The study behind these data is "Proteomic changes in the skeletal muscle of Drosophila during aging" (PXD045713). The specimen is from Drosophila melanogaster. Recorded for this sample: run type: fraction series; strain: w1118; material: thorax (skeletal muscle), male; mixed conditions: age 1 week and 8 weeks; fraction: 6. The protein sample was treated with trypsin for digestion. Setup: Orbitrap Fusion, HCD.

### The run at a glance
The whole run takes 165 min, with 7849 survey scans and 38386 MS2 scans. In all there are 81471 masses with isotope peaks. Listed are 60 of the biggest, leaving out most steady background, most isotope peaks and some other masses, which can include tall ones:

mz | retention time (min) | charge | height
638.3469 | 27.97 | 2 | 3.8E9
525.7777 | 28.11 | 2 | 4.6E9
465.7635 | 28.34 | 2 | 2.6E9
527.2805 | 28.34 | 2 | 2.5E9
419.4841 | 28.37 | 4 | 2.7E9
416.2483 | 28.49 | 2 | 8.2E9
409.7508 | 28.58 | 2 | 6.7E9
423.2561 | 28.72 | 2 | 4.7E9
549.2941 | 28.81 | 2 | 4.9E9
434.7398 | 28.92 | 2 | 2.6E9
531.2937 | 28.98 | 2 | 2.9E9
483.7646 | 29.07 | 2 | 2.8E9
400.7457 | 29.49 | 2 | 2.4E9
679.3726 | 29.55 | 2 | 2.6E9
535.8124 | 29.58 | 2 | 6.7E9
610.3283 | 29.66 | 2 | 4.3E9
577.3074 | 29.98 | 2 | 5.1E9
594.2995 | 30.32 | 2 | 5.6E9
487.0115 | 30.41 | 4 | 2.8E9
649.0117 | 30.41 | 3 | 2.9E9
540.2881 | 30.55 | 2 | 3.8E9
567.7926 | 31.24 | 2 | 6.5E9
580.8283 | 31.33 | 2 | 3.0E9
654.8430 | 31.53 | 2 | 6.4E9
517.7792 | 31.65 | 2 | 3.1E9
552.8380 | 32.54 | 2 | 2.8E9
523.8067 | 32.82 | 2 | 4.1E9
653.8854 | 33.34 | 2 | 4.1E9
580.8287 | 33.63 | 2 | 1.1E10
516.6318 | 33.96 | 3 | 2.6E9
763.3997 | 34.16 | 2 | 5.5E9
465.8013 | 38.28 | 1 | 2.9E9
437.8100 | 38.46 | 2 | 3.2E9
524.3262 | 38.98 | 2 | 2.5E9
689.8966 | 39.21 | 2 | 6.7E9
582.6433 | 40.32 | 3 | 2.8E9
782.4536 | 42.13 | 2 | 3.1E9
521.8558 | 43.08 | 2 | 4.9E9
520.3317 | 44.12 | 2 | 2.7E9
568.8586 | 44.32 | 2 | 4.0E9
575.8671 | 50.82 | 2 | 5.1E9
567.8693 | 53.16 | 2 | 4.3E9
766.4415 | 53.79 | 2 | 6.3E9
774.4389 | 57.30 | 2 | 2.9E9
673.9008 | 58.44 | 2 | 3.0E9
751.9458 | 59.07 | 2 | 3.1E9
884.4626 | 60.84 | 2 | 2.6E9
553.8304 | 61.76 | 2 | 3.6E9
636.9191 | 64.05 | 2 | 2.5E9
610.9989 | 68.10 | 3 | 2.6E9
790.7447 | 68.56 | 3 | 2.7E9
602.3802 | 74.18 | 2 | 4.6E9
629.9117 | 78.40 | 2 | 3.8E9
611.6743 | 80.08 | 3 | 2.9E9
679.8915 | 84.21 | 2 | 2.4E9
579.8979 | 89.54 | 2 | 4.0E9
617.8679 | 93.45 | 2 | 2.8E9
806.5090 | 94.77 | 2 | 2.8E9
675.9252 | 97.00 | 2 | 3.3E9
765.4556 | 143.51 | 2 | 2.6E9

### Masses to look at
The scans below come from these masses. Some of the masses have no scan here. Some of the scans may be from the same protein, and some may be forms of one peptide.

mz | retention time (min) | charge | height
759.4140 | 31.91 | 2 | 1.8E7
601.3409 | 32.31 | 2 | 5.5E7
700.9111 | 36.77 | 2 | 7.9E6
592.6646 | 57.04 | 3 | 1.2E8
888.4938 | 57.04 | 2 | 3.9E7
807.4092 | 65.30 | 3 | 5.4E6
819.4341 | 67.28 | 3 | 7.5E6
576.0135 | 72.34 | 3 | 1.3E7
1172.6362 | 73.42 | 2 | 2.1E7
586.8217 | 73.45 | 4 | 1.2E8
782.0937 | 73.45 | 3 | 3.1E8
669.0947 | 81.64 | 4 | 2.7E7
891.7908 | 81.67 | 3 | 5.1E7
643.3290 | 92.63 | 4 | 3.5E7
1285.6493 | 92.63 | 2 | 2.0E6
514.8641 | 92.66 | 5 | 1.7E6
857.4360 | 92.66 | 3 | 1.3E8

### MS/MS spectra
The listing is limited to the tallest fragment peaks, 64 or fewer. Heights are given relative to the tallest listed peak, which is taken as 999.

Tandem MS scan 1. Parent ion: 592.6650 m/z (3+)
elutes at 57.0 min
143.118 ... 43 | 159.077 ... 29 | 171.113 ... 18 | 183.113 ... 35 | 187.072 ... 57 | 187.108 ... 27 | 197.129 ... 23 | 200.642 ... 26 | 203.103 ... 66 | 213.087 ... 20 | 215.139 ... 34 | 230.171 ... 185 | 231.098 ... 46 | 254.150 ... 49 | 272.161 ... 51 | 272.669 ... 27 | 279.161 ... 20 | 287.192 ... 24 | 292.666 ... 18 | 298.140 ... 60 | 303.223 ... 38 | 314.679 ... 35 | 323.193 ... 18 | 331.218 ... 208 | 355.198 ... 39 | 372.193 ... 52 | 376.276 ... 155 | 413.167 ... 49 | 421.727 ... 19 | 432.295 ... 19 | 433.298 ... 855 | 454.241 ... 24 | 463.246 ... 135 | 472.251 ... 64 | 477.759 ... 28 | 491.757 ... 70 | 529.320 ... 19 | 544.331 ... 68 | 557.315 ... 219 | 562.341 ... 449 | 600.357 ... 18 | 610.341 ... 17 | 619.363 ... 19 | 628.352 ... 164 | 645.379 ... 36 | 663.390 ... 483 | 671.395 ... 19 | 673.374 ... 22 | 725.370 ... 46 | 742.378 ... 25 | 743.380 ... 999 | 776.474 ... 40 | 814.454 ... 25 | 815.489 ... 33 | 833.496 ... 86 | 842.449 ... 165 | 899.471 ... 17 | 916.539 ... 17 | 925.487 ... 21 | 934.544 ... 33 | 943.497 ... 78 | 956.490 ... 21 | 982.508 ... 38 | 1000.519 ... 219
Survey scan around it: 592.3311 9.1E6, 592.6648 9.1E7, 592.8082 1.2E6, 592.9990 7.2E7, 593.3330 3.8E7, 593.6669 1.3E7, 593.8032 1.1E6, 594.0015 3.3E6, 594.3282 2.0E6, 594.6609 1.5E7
Assignment: [+229.1629]-TPEADVTGLTEGK[+229.1629]
Assignment confidence: 99%
Protein: Bent, isoform F (bt, D1YSG0)
Explained peaks: 143.118 = GL-28 internal; 159.077 = TG internal; 171.113 = GL internal; 187.072 = AD internal; 197.129 = LT-18 internal; 203.103 = TE-28 internal; 213.087 = TE-18 internal; 215.139 = LT internal; 230.171 = intact tag; 231.098 = TE internal; 254.150 = TGL-18 internal; 272.161 = TGL internal; 272.669 = y3-18^2; 298.140 = PEA internal; 303.223 = a1; 323.193 = y4-18^2; 331.218 = b1; 376.276 = y1; 413.167 = PEAD internal; 433.298 = y2; 529.320 = a3; 544.331 = y3-18; 557.315 = b3; 562.341 = y3; 600.357 = a4; 610.341 = y10^2; 628.352 = b4; 645.379 = y4-18; 663.390 = y4; 725.370 = b5-18; 743.380 = b5; 776.474 = y5; 814.454 = a6; 815.489 = y6-18; 833.496 = y6; 842.449 = b6; 916.539 = y7-18; 925.487 = b7-18; 934.544 = y7; 943.497 = b7; 982.508 = b8-18; 1000.519 = b8

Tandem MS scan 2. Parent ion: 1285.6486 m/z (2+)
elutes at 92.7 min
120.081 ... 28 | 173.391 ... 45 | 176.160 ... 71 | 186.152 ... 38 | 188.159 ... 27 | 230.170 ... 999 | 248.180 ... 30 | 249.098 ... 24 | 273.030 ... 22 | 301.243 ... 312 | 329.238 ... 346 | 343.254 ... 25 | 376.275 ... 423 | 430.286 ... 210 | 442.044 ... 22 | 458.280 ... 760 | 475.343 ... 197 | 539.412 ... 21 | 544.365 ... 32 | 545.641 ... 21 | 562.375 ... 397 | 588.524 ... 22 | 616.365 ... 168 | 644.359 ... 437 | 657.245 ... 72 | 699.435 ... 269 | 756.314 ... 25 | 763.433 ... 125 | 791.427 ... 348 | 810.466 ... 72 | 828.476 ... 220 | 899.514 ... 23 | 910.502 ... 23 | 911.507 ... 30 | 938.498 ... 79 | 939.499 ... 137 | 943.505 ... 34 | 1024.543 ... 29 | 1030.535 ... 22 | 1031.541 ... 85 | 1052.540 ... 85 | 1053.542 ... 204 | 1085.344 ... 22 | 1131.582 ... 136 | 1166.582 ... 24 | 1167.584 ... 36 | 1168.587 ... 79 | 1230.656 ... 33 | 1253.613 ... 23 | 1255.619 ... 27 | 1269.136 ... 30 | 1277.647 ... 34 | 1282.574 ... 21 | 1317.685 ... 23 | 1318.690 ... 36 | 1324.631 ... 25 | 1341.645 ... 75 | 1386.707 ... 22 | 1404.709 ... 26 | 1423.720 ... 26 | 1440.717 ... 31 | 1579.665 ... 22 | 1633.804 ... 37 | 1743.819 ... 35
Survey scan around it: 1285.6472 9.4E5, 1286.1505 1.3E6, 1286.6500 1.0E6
Assignment: [+229.1629]-VEWFFNNSSVTSDEHSVK[+229.1629]
Assignment confidence: 99%
Protein: Bent, isoform F (bt, D1YSG0)
Explained peaks: 120.081 = imm F; 230.170 = intact tag; 301.243 = a1; 329.238 = b1; 376.275 = y1; 430.286 = a2; 458.280 = b2; 475.343 = y2; 544.365 = y3-18; 562.375 = y3; 616.365 = a3; 644.359 = b3; 699.435 = y4; 763.433 = a4; 791.427 = b4; 810.466 = y5-18; 828.476 = y5; 910.502 = a5; 938.498 = b5; 943.505 = y6; 1024.543 = a6; 1030.535 = y7; 1052.540 = b6; 1131.582 = y8; 1166.582 = b7; 1230.656 = y9; 1253.613 = b8; 1317.685 = y10; 1318.690 = y10 iso1; 1386.707 = y11-18; 1404.709 = y11

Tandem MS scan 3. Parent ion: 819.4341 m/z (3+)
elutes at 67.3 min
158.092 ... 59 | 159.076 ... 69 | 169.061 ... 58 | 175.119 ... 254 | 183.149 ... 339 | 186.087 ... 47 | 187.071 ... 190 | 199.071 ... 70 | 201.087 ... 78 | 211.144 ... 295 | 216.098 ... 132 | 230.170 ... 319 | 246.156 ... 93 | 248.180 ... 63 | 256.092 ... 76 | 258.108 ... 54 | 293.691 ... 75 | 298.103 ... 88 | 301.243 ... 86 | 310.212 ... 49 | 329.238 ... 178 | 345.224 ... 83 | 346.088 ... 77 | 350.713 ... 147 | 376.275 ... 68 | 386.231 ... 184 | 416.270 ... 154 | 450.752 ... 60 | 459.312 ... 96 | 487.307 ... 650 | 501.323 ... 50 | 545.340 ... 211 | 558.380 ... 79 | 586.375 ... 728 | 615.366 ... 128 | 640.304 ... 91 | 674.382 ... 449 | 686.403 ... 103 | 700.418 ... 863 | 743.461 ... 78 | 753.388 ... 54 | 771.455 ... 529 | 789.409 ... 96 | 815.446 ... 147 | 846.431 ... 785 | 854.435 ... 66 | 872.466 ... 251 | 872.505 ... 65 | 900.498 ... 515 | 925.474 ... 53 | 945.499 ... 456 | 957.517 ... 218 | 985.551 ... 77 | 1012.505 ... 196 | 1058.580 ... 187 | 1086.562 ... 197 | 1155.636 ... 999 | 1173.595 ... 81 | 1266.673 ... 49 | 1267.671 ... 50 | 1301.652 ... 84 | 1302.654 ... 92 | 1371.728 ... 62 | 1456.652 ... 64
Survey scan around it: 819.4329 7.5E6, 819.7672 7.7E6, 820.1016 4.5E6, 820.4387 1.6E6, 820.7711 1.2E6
Assignment: [+229.1629]-VSAVNAEGESQPLVGDESIVAR
Assignment confidence: 99%
Protein: Bent, isoform F (bt, D1YSG0)
Explained peaks: 158.092 = y1-17; 159.076 = SA internal; 169.061 = EG-18 internal; 175.119 = y1; 183.149 = PL-28 internal; 186.087 = NA internal; 187.071 = EG internal; 201.087 = AE internal; 211.144 = PL internal; 216.098 = SQ internal; 230.170 = intact tag; 246.156 = y2; 258.108 = AEG internal; 301.243 = a1; 310.212 = PLV internal; 329.238 = b1; 345.224 = y3; 416.270 = b2; 459.312 = a3; 487.307 = b3; 545.340 = y5; 558.380 = a4; 586.375 = b4; 674.382 = y6; 700.418 = b5; 743.461 = a6; 771.455 = b6; 789.409 = y7; 846.431 = y8; 872.505 = a7; 900.498 = b7; 945.499 = y9; 957.517 = b8; 1012.505 = y20-17^2; 1058.580 = y10; 1086.562 = b9; 1155.636 = y11; 1173.595 = b10; 1266.673 = y12-17; 1267.671 = y12-17 iso1; 1301.652 = b11; 1302.654 = b11 iso1

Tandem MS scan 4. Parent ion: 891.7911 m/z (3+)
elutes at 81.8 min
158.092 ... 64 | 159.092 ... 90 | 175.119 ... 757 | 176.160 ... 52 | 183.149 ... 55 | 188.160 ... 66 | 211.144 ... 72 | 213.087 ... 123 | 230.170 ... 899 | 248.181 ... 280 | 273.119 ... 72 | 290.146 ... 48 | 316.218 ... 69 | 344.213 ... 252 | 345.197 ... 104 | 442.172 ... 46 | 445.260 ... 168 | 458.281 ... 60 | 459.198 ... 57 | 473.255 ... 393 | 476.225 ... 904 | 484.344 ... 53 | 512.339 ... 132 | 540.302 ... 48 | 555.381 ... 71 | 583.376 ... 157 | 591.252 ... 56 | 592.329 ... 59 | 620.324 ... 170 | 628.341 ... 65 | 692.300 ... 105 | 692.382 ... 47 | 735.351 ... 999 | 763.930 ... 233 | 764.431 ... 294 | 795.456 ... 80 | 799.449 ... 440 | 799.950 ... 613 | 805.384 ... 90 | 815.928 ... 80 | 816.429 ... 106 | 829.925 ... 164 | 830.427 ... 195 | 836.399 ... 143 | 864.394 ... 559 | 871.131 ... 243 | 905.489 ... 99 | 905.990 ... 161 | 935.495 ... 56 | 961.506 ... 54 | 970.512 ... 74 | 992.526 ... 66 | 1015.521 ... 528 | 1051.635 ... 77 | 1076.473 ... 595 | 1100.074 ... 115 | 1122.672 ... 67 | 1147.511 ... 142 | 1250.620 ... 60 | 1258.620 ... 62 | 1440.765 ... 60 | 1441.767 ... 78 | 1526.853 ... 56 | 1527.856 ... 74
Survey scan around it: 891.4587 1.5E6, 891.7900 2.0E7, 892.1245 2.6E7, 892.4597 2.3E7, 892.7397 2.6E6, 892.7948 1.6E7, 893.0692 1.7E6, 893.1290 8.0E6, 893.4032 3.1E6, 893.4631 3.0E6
Assignment: [+229.1629]-NEFDEPDAPGK[+229.1629]PIITDWDR
Assignment confidence: 99%
Protein: Bent, isoform F (bt, D1YSG0)
Explained peaks: 158.092 = y1-17; 159.092 = imm W; 175.119 = y1; 183.149 = PI-28 internal; 211.144 = PI internal; 213.087 = PD internal; 230.170 = intact tag; 273.119 = y2-17; 290.146 = y2; 316.218 = a1; 344.213 = b1; 445.260 = a2; 459.198 = y3-17; 473.255 = b2; 476.225 = y3; 512.339 = PGK[+229.1629] internal; 540.302 = PIITD internal; 583.376 = APGK[+229.1629] internal; 591.252 = y4; 592.329 = a3; 620.324 = b3; 692.300 = y5; 735.351 = b4; 763.930 = y11^2; 764.431 = y11^2 iso1; 795.456 = PDAPGK[+229.1629] internal; 799.449 = y12^2; 799.950 = y12^2 iso1; 805.384 = y6; 829.925 = b11^2; 830.427 = b11^2 iso1; 836.399 = a5; 864.394 = b5; 905.489 = y14^2; 905.990 = y14^2 iso1; 1015.521 = y8; 1076.473 = b7; 1147.511 = b8; 1526.853 = y11; 1527.856 = y11 iso1

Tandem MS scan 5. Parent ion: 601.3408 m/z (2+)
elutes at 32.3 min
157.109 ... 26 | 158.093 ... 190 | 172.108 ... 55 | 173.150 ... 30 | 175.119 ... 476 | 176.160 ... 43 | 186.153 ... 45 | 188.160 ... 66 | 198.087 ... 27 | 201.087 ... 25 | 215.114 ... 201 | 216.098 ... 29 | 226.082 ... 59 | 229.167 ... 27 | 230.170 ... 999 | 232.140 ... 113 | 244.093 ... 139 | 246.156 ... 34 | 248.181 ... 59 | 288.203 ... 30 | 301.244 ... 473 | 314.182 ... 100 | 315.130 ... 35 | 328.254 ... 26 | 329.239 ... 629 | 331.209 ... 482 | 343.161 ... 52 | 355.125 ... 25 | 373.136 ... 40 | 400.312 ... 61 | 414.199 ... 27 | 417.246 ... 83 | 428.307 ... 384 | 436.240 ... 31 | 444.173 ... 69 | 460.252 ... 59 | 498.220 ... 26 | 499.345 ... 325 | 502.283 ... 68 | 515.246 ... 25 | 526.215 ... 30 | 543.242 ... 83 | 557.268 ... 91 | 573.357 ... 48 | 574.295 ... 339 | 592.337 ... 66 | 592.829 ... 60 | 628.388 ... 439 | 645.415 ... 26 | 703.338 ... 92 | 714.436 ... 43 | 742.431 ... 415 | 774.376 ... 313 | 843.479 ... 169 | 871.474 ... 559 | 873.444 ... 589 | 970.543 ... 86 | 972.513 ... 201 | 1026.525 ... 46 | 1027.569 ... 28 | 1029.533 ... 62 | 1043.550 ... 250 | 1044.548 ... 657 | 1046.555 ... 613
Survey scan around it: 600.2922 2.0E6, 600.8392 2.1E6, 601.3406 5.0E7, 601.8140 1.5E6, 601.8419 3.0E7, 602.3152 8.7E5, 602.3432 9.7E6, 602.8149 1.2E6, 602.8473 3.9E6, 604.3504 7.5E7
Assignment: [+229.1629]-VVAENEVGR
Assignment confidence: 99%
Protein: Bent, isoform F (bt, D1YSG0)
Explained peaks: 157.109 = y1-18; 158.093 = y1-17; 175.119 = y1; 201.087 = AE internal; 215.114 = y2-17; 216.098 = EN-28 internal; 226.082 = EN-18 internal; 230.170 = intact tag; 232.140 = y2; 244.093 = EN internal; 301.244 = a1; 314.182 = y3-17; 315.130 = AEN internal; 329.239 = b1; 331.209 = y3; 343.161 = NEV internal; 355.125 = ENE-18 internal; 373.136 = ENE internal; 400.312 = a2; 414.199 = VAEN internal; 428.307 = b2; 444.173 = AENE internal; 460.252 = y4; 499.345 = b3; 557.268 = y5-17; 574.295 = y5; 592.337 = parent-18^2; 592.829 = parent-17^2; 628.388 = b4; 703.338 = y6; 714.436 = a5; 742.431 = b5; 774.376 = y7; 843.479 = a6; 871.474 = b6; 873.444 = y8; 970.543 = b7; 1027.569 = b8

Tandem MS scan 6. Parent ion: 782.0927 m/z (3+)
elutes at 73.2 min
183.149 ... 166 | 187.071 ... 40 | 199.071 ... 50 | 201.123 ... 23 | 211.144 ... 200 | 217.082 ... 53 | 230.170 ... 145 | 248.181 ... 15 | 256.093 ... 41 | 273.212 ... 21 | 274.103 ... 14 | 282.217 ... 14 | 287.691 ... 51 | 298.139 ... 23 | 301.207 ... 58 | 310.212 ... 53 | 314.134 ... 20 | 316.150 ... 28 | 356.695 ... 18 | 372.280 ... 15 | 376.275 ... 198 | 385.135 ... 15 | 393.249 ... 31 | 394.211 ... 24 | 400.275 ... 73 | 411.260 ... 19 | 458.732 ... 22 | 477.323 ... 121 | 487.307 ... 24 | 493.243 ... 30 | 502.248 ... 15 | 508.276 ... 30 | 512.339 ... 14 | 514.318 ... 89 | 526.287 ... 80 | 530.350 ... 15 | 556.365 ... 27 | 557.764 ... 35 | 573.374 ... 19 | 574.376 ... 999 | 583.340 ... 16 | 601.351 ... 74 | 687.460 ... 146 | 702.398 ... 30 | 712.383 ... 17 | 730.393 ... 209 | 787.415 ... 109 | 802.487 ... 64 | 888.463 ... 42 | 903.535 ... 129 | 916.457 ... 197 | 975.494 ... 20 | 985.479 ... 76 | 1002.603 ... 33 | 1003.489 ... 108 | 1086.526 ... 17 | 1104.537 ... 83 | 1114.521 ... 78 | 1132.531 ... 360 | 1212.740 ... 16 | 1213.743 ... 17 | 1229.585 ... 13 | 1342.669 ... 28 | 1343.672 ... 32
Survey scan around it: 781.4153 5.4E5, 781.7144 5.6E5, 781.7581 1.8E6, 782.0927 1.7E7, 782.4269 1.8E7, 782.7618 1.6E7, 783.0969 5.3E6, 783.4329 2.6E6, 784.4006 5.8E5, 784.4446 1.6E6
Assignment: [+229.1629]-AVNSEGESEPLVTDIPTK[+229.1629]
Assignment confidence: 99%
Protein: Bent, isoform F (bt, D1YSG0)
Explained peaks: 183.149 = PL-28 internal; 187.071 = EG internal; 199.071 = SE-18 internal; 201.123 = VT internal; 211.144 = PL internal; 217.082 = SE internal; 230.170 = intact tag; 256.093 = SEG-18 internal; 273.212 = a1; 274.103 = SEG internal; 287.691 = y3^2; 298.139 = VTD-18 internal; 301.207 = b1; 310.212 = PLV internal; 314.134 = SEP internal; 316.150 = VTD internal; 372.280 = a2; 376.275 = y1; 400.275 = b2; 411.260 = PLVT internal; 477.323 = y2; 514.318 = b3; 526.287 = PLVTD internal; 556.365 = y3-18; 574.376 = y3; 583.340 = b4-18; 601.351 = b4; 687.460 = y4; 702.398 = a5; 712.383 = b5-18; 730.393 = b5; 787.415 = b6; 802.487 = y5; 888.463 = a7; 903.535 = y6; 916.457 = b7; 975.494 = a8; 985.479 = b8-18; 1002.603 = y7; 1003.489 = b8; 1104.537 = a9; 1114.521 = b9-18; 1132.531 = b9; 1212.740 = y9; 1213.743 = y9 iso1; 1229.585 = b10; 1342.669 = b11; 1343.672 = b11 iso1

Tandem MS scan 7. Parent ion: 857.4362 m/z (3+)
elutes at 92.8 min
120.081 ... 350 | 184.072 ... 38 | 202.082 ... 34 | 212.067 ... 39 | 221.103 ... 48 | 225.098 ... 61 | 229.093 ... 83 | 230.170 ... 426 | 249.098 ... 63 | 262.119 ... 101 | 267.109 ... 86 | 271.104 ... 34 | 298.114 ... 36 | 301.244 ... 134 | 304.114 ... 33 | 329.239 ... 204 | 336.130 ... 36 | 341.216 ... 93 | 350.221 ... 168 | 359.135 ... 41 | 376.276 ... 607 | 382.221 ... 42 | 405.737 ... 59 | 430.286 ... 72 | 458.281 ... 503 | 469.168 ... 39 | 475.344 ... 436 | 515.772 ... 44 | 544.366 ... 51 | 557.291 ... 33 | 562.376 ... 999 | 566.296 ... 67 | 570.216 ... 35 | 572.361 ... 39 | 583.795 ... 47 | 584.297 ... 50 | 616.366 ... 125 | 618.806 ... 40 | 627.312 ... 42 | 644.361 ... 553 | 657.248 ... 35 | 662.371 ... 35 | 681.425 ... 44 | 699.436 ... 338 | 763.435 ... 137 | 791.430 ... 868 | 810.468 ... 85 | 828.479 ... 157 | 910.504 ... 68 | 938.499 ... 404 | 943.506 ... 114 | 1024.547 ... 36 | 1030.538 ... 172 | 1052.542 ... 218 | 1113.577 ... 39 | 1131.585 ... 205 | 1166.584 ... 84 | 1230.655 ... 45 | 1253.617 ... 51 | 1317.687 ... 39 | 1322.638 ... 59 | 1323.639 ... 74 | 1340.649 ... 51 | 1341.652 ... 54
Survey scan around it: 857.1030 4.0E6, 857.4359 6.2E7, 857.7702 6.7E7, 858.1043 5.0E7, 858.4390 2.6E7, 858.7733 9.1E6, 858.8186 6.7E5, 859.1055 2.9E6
The same neutral mass as scan 2, in a different charge state and at about the same time. Shared peaks include that scan's y3, y4, y5, y6, y7, y8, y9 and y10.
Assignment: [+229.1629]-VEWFFNNSSVTSDEHSVK[+229.1629]
Assignment confidence: 99%
Protein: Bent, isoform F (bt, D1YSG0)
Explained peaks: 120.081 = imm F; 184.072 = NS-18 internal; 202.082 = NS internal; 225.098 = HS internal; 229.093 = NN internal; 230.170 = intact tag; 249.098 = EH-18 internal; 262.119 = FN internal; 267.109 = EH internal; 301.244 = a1; 304.114 = TSD internal; 329.239 = b1; 341.216 = y4-18^2; 350.221 = y4^2; 376.276 = y1; 405.737 = y5-18^2; 430.286 = a2; 458.281 = b2; 469.168 = SDEH internal; 475.344 = y2; 515.772 = y7^2; 544.366 = y3-18; 557.291 = y8-18^2; 562.376 = y3; 566.296 = y8^2; 616.366 = a3; 644.361 = b3; 681.425 = y4-18; 699.436 = y4; 763.435 = a4; 791.430 = b4; 810.468 = y5-18; 828.479 = y5; 910.504 = a5; 938.499 = b5; 943.506 = y6; 1024.547 = a6; 1030.538 = y7; 1052.542 = b6; 1113.577 = y8-18; 1131.585 = y8; 1166.584 = b7; 1230.655 = y9; 1253.617 = b8; 1317.687 = y10; 1322.638 = b9-18; 1323.639 = b9-18 iso1; 1340.649 = b9; 1341.652 = b9 iso1

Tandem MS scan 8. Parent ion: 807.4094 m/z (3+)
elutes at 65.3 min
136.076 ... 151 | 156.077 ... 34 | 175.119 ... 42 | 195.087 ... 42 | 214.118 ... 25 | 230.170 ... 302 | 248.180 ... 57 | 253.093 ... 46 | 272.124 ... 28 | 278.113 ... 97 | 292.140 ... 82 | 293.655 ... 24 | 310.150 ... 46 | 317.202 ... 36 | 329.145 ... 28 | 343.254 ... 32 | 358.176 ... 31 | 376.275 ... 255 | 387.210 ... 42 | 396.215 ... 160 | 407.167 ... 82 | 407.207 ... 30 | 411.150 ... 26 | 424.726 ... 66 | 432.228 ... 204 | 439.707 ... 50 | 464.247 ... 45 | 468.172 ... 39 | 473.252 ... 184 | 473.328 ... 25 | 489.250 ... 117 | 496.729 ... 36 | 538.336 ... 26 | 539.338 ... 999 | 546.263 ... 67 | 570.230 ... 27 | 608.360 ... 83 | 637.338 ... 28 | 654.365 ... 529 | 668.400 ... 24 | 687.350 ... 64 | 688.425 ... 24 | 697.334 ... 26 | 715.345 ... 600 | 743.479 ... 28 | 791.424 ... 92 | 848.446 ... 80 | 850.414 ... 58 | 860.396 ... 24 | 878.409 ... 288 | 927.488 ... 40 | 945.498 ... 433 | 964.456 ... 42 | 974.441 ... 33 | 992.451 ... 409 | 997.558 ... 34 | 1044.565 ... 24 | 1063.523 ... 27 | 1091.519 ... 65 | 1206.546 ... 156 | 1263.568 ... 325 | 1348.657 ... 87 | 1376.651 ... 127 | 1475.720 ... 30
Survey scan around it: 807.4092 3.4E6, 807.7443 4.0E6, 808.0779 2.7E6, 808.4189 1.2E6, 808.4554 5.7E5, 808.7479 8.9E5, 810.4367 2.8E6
Assignment: [+229.1629]-SDGPEYNVDGLVPGHDYK[+229.1629]
Assignment confidence: 99%
Protein: Bent, isoform F (bt, D1YSG0)
Explained peaks: 136.076 = imm Y; 195.087 = GH internal; 214.118 = NV internal; 230.170 = intact tag; 253.093 = HD internal; 272.124 = VDG internal; 278.113 = YN internal; 292.140 = PGH internal; 317.202 = b1; 329.145 = NVD internal; 376.275 = y1; 387.210 = y4-18^2; 396.215 = y4^2; 407.167 = PGHD internal; 424.726 = y5^2; 432.228 = b2; 464.247 = y6-18^2; 473.252 = y6^2; 489.250 = b3; 539.338 = y2; 570.230 = PGHDY internal; 637.338 = y3-17; 654.365 = y3; 687.350 = a5; 697.334 = b5-18; 715.345 = b5; 791.424 = y4; 848.446 = y5; 850.414 = a6; 860.396 = b6-18; 878.409 = b6; 927.488 = y6-18; 945.498 = y6; 964.456 = a7; 974.441 = b7-18; 992.451 = b7; 1044.565 = y7; 1063.523 = a8; 1091.519 = b8; 1206.546 = b9; 1263.568 = b10; 1348.657 = a11; 1376.651 = b11; 1475.720 = b12

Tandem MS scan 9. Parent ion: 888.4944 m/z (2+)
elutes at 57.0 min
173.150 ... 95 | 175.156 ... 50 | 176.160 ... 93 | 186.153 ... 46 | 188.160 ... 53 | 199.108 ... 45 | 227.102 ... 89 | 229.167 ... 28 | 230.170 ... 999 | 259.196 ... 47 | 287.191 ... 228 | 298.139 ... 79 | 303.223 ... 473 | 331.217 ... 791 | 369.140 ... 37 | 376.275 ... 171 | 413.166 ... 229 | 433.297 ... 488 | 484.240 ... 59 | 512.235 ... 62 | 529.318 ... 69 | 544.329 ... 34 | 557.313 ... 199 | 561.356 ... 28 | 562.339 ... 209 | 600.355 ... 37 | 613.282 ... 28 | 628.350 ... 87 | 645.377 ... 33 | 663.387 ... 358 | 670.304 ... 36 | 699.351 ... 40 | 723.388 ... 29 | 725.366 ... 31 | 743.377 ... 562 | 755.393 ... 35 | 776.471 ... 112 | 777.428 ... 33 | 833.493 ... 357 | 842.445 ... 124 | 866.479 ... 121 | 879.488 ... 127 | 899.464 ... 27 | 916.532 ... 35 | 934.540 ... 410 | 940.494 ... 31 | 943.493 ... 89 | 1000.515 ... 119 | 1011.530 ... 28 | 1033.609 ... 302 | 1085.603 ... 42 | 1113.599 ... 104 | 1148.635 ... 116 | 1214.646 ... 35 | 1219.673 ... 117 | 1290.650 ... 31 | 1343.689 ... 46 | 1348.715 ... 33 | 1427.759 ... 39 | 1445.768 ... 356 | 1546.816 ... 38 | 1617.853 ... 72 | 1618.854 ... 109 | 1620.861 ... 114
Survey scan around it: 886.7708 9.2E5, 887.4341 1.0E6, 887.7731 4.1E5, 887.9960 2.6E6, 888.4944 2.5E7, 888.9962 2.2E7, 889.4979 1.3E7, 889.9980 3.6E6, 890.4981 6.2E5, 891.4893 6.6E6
Same neutral mass as scan 1, in a different charge state and at about the same time. The peaks in common include scan 1's b8, y1, y2, y3, y4, y5, y6 and y7.
Assignment: [+229.1629]-TPEADVTGLTEGK[+229.1629]
Assignment confidence: 99%
Protein: Bent, isoform F (bt, D1YSG0)
Explained peaks: 199.108 = PE-28 internal; 227.102 = PE internal; 230.170 = intact tag; 298.139 = PEA internal; 303.223 = a1; 331.217 = b1; 376.275 = y1; 413.166 = PEAD internal; 433.297 = y2; 512.235 = PEADV internal; 529.318 = a3; 544.329 = y3-18; 557.313 = b3; 562.339 = y3; 600.355 = a4; 613.282 = PEADVT internal; 628.350 = b4; 645.377 = y4-18; 663.387 = y4; 723.388 = y12^2; 725.366 = b5-18; 743.377 = b5; 776.471 = y5; 833.493 = y6; 842.445 = b6; 879.488 = parent-18^2; 916.532 = y7-18; 934.540 = y7; 943.493 = b7; 1000.515 = b8; 1033.609 = y8; 1085.603 = a9; 1113.599 = b9; 1148.635 = y9; 1214.646 = b10; 1219.673 = y10; 1343.689 = b11; 1348.715 = y11; 1427.759 = y12-18; 1445.768 = y12

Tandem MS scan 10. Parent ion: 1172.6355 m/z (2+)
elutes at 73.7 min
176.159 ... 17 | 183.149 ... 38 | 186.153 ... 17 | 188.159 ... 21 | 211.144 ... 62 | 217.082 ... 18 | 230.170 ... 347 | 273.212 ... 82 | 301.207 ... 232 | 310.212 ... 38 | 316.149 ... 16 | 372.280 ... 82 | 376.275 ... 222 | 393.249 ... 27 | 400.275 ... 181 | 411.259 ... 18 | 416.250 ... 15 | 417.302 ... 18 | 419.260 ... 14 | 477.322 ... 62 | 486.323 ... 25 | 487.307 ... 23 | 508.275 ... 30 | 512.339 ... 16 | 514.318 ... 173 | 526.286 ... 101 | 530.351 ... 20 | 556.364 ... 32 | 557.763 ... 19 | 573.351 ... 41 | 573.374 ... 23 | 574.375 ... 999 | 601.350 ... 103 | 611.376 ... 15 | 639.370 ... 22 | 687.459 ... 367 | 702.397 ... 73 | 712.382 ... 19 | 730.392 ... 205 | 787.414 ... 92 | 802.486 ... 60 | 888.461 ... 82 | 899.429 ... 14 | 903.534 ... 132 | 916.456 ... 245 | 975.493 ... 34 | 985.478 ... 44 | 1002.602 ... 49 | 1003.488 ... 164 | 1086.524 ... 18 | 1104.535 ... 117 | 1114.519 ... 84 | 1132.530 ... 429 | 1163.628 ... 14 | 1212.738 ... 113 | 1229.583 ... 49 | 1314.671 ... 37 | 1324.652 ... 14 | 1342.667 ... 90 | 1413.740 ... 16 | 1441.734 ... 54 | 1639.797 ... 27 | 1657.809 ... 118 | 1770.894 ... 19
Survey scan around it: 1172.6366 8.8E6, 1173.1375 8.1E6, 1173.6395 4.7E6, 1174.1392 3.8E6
Same neutral mass as scan 6, in a different charge state and at about the same time. The peaks in common include that scan's y1, y2, y3, y4, y5, y6, y7 and y9.
Assignment: [+229.1629]-AVNSEGESEPLVTDIPTK[+229.1629]
Assignment confidence: 99%
Protein: Bent, isoform F (bt, D1YSG0)
Explained peaks: 183.149 = PL-28 internal; 211.144 = PL internal; 217.082 = SE internal; 230.170 = intact tag; 273.212 = a1; 301.207 = b1; 310.212 = PLV internal; 316.149 = VTD internal; 372.280 = a2; 376.275 = y1; 400.275 = b2; 411.259 = PLVT internal; 477.322 = y2; 486.323 = a3; 514.318 = b3; 526.286 = PLVTD internal; 556.364 = y3-18; 573.351 = a4; 574.375 = y3; 601.350 = b4; 639.370 = PLVTDI internal; 687.459 = y4; 702.397 = a5; 712.382 = b5-18; 730.392 = b5; 787.414 = b6; 802.486 = y5; 888.461 = a7; 899.429 = b7-17; 903.534 = y6; 916.456 = b7; 975.493 = a8; 985.478 = b8-18; 1002.602 = y7; 1003.488 = b8; 1104.535 = a9; 1114.519 = b9-18; 1132.530 = b9; 1163.628 = parent-18^2; 1212.738 = y9; 1229.583 = b10; 1314.671 = a11; 1324.652 = b11-18; 1342.667 = b11; 1413.740 = a12; 1441.734 = b12; 1639.797 = b14-18; 1657.809 = b14; 1770.894 = b15

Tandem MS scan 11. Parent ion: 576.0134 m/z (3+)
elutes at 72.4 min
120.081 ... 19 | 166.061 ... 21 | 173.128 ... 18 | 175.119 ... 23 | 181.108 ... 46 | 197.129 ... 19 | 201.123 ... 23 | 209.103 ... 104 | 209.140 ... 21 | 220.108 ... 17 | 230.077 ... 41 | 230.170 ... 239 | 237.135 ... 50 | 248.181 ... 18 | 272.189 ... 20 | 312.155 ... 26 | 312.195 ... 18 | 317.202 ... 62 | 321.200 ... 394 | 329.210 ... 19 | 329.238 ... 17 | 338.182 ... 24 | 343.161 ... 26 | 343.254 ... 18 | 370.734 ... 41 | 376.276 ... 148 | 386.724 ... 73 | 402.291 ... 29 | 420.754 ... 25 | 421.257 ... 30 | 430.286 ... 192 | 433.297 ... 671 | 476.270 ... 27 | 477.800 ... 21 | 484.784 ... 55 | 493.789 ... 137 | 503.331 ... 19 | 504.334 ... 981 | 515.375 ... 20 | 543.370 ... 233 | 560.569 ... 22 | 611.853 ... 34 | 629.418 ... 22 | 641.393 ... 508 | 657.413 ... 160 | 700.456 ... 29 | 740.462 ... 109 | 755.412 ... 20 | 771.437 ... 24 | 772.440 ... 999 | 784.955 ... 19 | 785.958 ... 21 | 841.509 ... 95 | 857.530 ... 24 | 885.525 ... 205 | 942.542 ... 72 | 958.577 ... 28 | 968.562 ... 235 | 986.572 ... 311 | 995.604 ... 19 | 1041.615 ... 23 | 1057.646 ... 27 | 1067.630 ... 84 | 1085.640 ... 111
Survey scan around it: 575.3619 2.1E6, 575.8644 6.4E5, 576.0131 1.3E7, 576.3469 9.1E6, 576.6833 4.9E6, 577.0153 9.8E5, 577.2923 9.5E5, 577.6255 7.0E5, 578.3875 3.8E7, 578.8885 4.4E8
Assignment: [+229.1629]-SLLNDITVHAGK[+229.1629]
Assignment confidence: 99%
Protein: Bent, isoform F (bt, D1YSG0)
Explained peaks: 173.128 = TV-28 internal; 181.108 = HA-28 internal; 201.123 = TV internal; 209.103 = HA internal; 209.140 = VH-28 internal; 230.077 = ND internal; 230.170 = intact tag; 237.135 = VH internal; 317.202 = b1; 321.200 = y4^2; 338.182 = TVH internal; 343.161 = LND internal; 370.734 = y5^2; 376.276 = y1; 402.291 = a2; 421.257 = y6^2; 430.286 = b2; 433.297 = y2; 477.800 = y7^2; 504.334 = y3; 515.375 = a3; 543.370 = b3; 611.853 = b9^2; 629.418 = a4; 641.393 = y4; 657.413 = b4; 740.462 = y5; 755.412 = b5-17; 772.440 = b5; 841.509 = y6; 857.530 = a6; 885.525 = b6; 958.577 = a7; 968.562 = b7-18; 986.572 = b7; 1057.646 = a8; 1067.630 = b8-18; 1085.640 = b8

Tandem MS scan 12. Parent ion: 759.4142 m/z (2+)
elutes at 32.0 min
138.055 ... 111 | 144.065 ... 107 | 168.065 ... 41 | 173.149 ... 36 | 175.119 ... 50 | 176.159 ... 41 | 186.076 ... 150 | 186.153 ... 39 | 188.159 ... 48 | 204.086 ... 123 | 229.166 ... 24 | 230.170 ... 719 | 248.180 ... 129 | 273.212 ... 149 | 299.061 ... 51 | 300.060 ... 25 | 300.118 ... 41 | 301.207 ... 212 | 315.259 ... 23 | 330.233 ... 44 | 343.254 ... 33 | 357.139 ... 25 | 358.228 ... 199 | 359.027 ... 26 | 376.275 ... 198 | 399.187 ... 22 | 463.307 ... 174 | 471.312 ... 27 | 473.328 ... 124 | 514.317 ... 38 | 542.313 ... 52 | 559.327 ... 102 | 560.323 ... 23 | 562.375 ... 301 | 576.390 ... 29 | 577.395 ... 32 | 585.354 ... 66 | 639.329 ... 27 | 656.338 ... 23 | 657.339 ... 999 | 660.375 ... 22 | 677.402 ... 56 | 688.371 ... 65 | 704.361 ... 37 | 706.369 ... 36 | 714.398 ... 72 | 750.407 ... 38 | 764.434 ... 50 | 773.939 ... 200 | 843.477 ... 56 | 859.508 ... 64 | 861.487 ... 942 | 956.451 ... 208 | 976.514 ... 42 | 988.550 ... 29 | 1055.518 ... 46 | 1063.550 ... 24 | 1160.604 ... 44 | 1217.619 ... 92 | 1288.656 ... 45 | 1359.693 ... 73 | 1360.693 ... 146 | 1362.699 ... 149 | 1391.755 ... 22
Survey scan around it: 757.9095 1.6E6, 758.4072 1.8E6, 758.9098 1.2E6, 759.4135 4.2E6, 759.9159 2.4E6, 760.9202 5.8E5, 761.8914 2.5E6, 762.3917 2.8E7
Assignment: [+229.1629]-AGPSDPSDVSK[+229.1629]
Assignment confidence: 99%
Protein: Bent, isoform F (bt, D1YSG0)
Explained peaks: 230.170 = intact tag; 273.212 = a1; 300.118 = PSD internal; 301.207 = b1; 330.233 = a2; 357.139 = GPSD internal; 358.228 = b2; 376.275 = y1; 399.187 = PSDV internal; 463.307 = y2; 514.317 = a4; 542.313 = b4; 562.375 = y3; 639.329 = b5-18; 657.339 = b5; 660.375 = y4-17; 677.402 = y4; 750.407 = parent-18^2; 764.434 = y5; 843.477 = y6-18; 861.487 = y6; 956.451 = b8; 976.514 = y7; 1055.518 = b9; 1063.550 = y8; 1160.604 = y9; 1217.619 = y10

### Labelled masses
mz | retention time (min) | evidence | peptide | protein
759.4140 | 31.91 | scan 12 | [+229.1629]-AGPSDPSDVSK[+229.1629] | Bent, isoform F (D1YSG0)
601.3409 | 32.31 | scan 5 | [+229.1629]-VVAENEVGR | Bent, isoform F (D1YSG0)
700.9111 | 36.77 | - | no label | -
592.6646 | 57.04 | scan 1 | [+229.1629]-TPEADVTGLTEGK[+229.1629] | Bent, isoform F (D1YSG0)
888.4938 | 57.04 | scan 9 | [+229.1629]-TPEADVTGLTEGK[+229.1629] | Bent, isoform F (D1YSG0)
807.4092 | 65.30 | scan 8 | [+229.1629]-SDGPEYNVDGLVPGHDYK[+229.1629] | Bent, isoform F (D1YSG0)
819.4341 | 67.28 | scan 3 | [+229.1629]-VSAVNAEGESQPLVGDESIVAR | Bent, isoform F (D1YSG0)
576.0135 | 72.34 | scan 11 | [+229.1629]-SLLNDITVHAGK[+229.1629] | Bent, isoform F (D1YSG0)
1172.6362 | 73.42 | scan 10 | [+229.1629]-AVNSEGESEPLVTDIPTK[+229.1629] | Bent, isoform F (D1YSG0)
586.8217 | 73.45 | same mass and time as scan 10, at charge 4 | [+229.1629]-AVNSEGESEPLVTDIPTK[+229.1629] | Bent, isoform F (D1YSG0)
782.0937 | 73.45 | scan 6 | [+229.1629]-AVNSEGESEPLVTDIPTK[+229.1629] | Bent, isoform F (D1YSG0)
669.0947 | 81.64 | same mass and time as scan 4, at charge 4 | [+229.1629]-NEFDEPDAPGK[+229.1629]PIITDWDR | Bent, isoform F (D1YSG0)
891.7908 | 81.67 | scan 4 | [+229.1629]-NEFDEPDAPGK[+229.1629]PIITDWDR | Bent, isoform F (D1YSG0)
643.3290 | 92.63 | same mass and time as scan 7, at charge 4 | [+229.1629]-VEWFFNNSSVTSDEHSVK[+229.1629] | Bent, isoform F (D1YSG0)
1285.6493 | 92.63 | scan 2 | [+229.1629]-VEWFFNNSSVTSDEHSVK[+229.1629] | Bent, isoform F (D1YSG0)
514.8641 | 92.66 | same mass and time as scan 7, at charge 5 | [+229.1629]-VEWFFNNSSVTSDEHSVK[+229.1629] | Bent, isoform F (D1YSG0)
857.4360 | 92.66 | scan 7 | [+229.1629]-VEWFFNNSSVTSDEHSVK[+229.1629] | Bent, isoform F (D1YSG0)

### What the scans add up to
- Scans 1, 2, 3, 4, 5, 6, 7, 8, 9, 10, 11 and 12: 9 peptides of Bent, isoform F (bt, D1YSG0). These scans cover residues 3531-3548, 3774-3784, 3944-3956, 3964-3981, 4537-4554, 4852-4873, 5575-5586, 5759-5777 and 6533-6541 of its 8933 residues.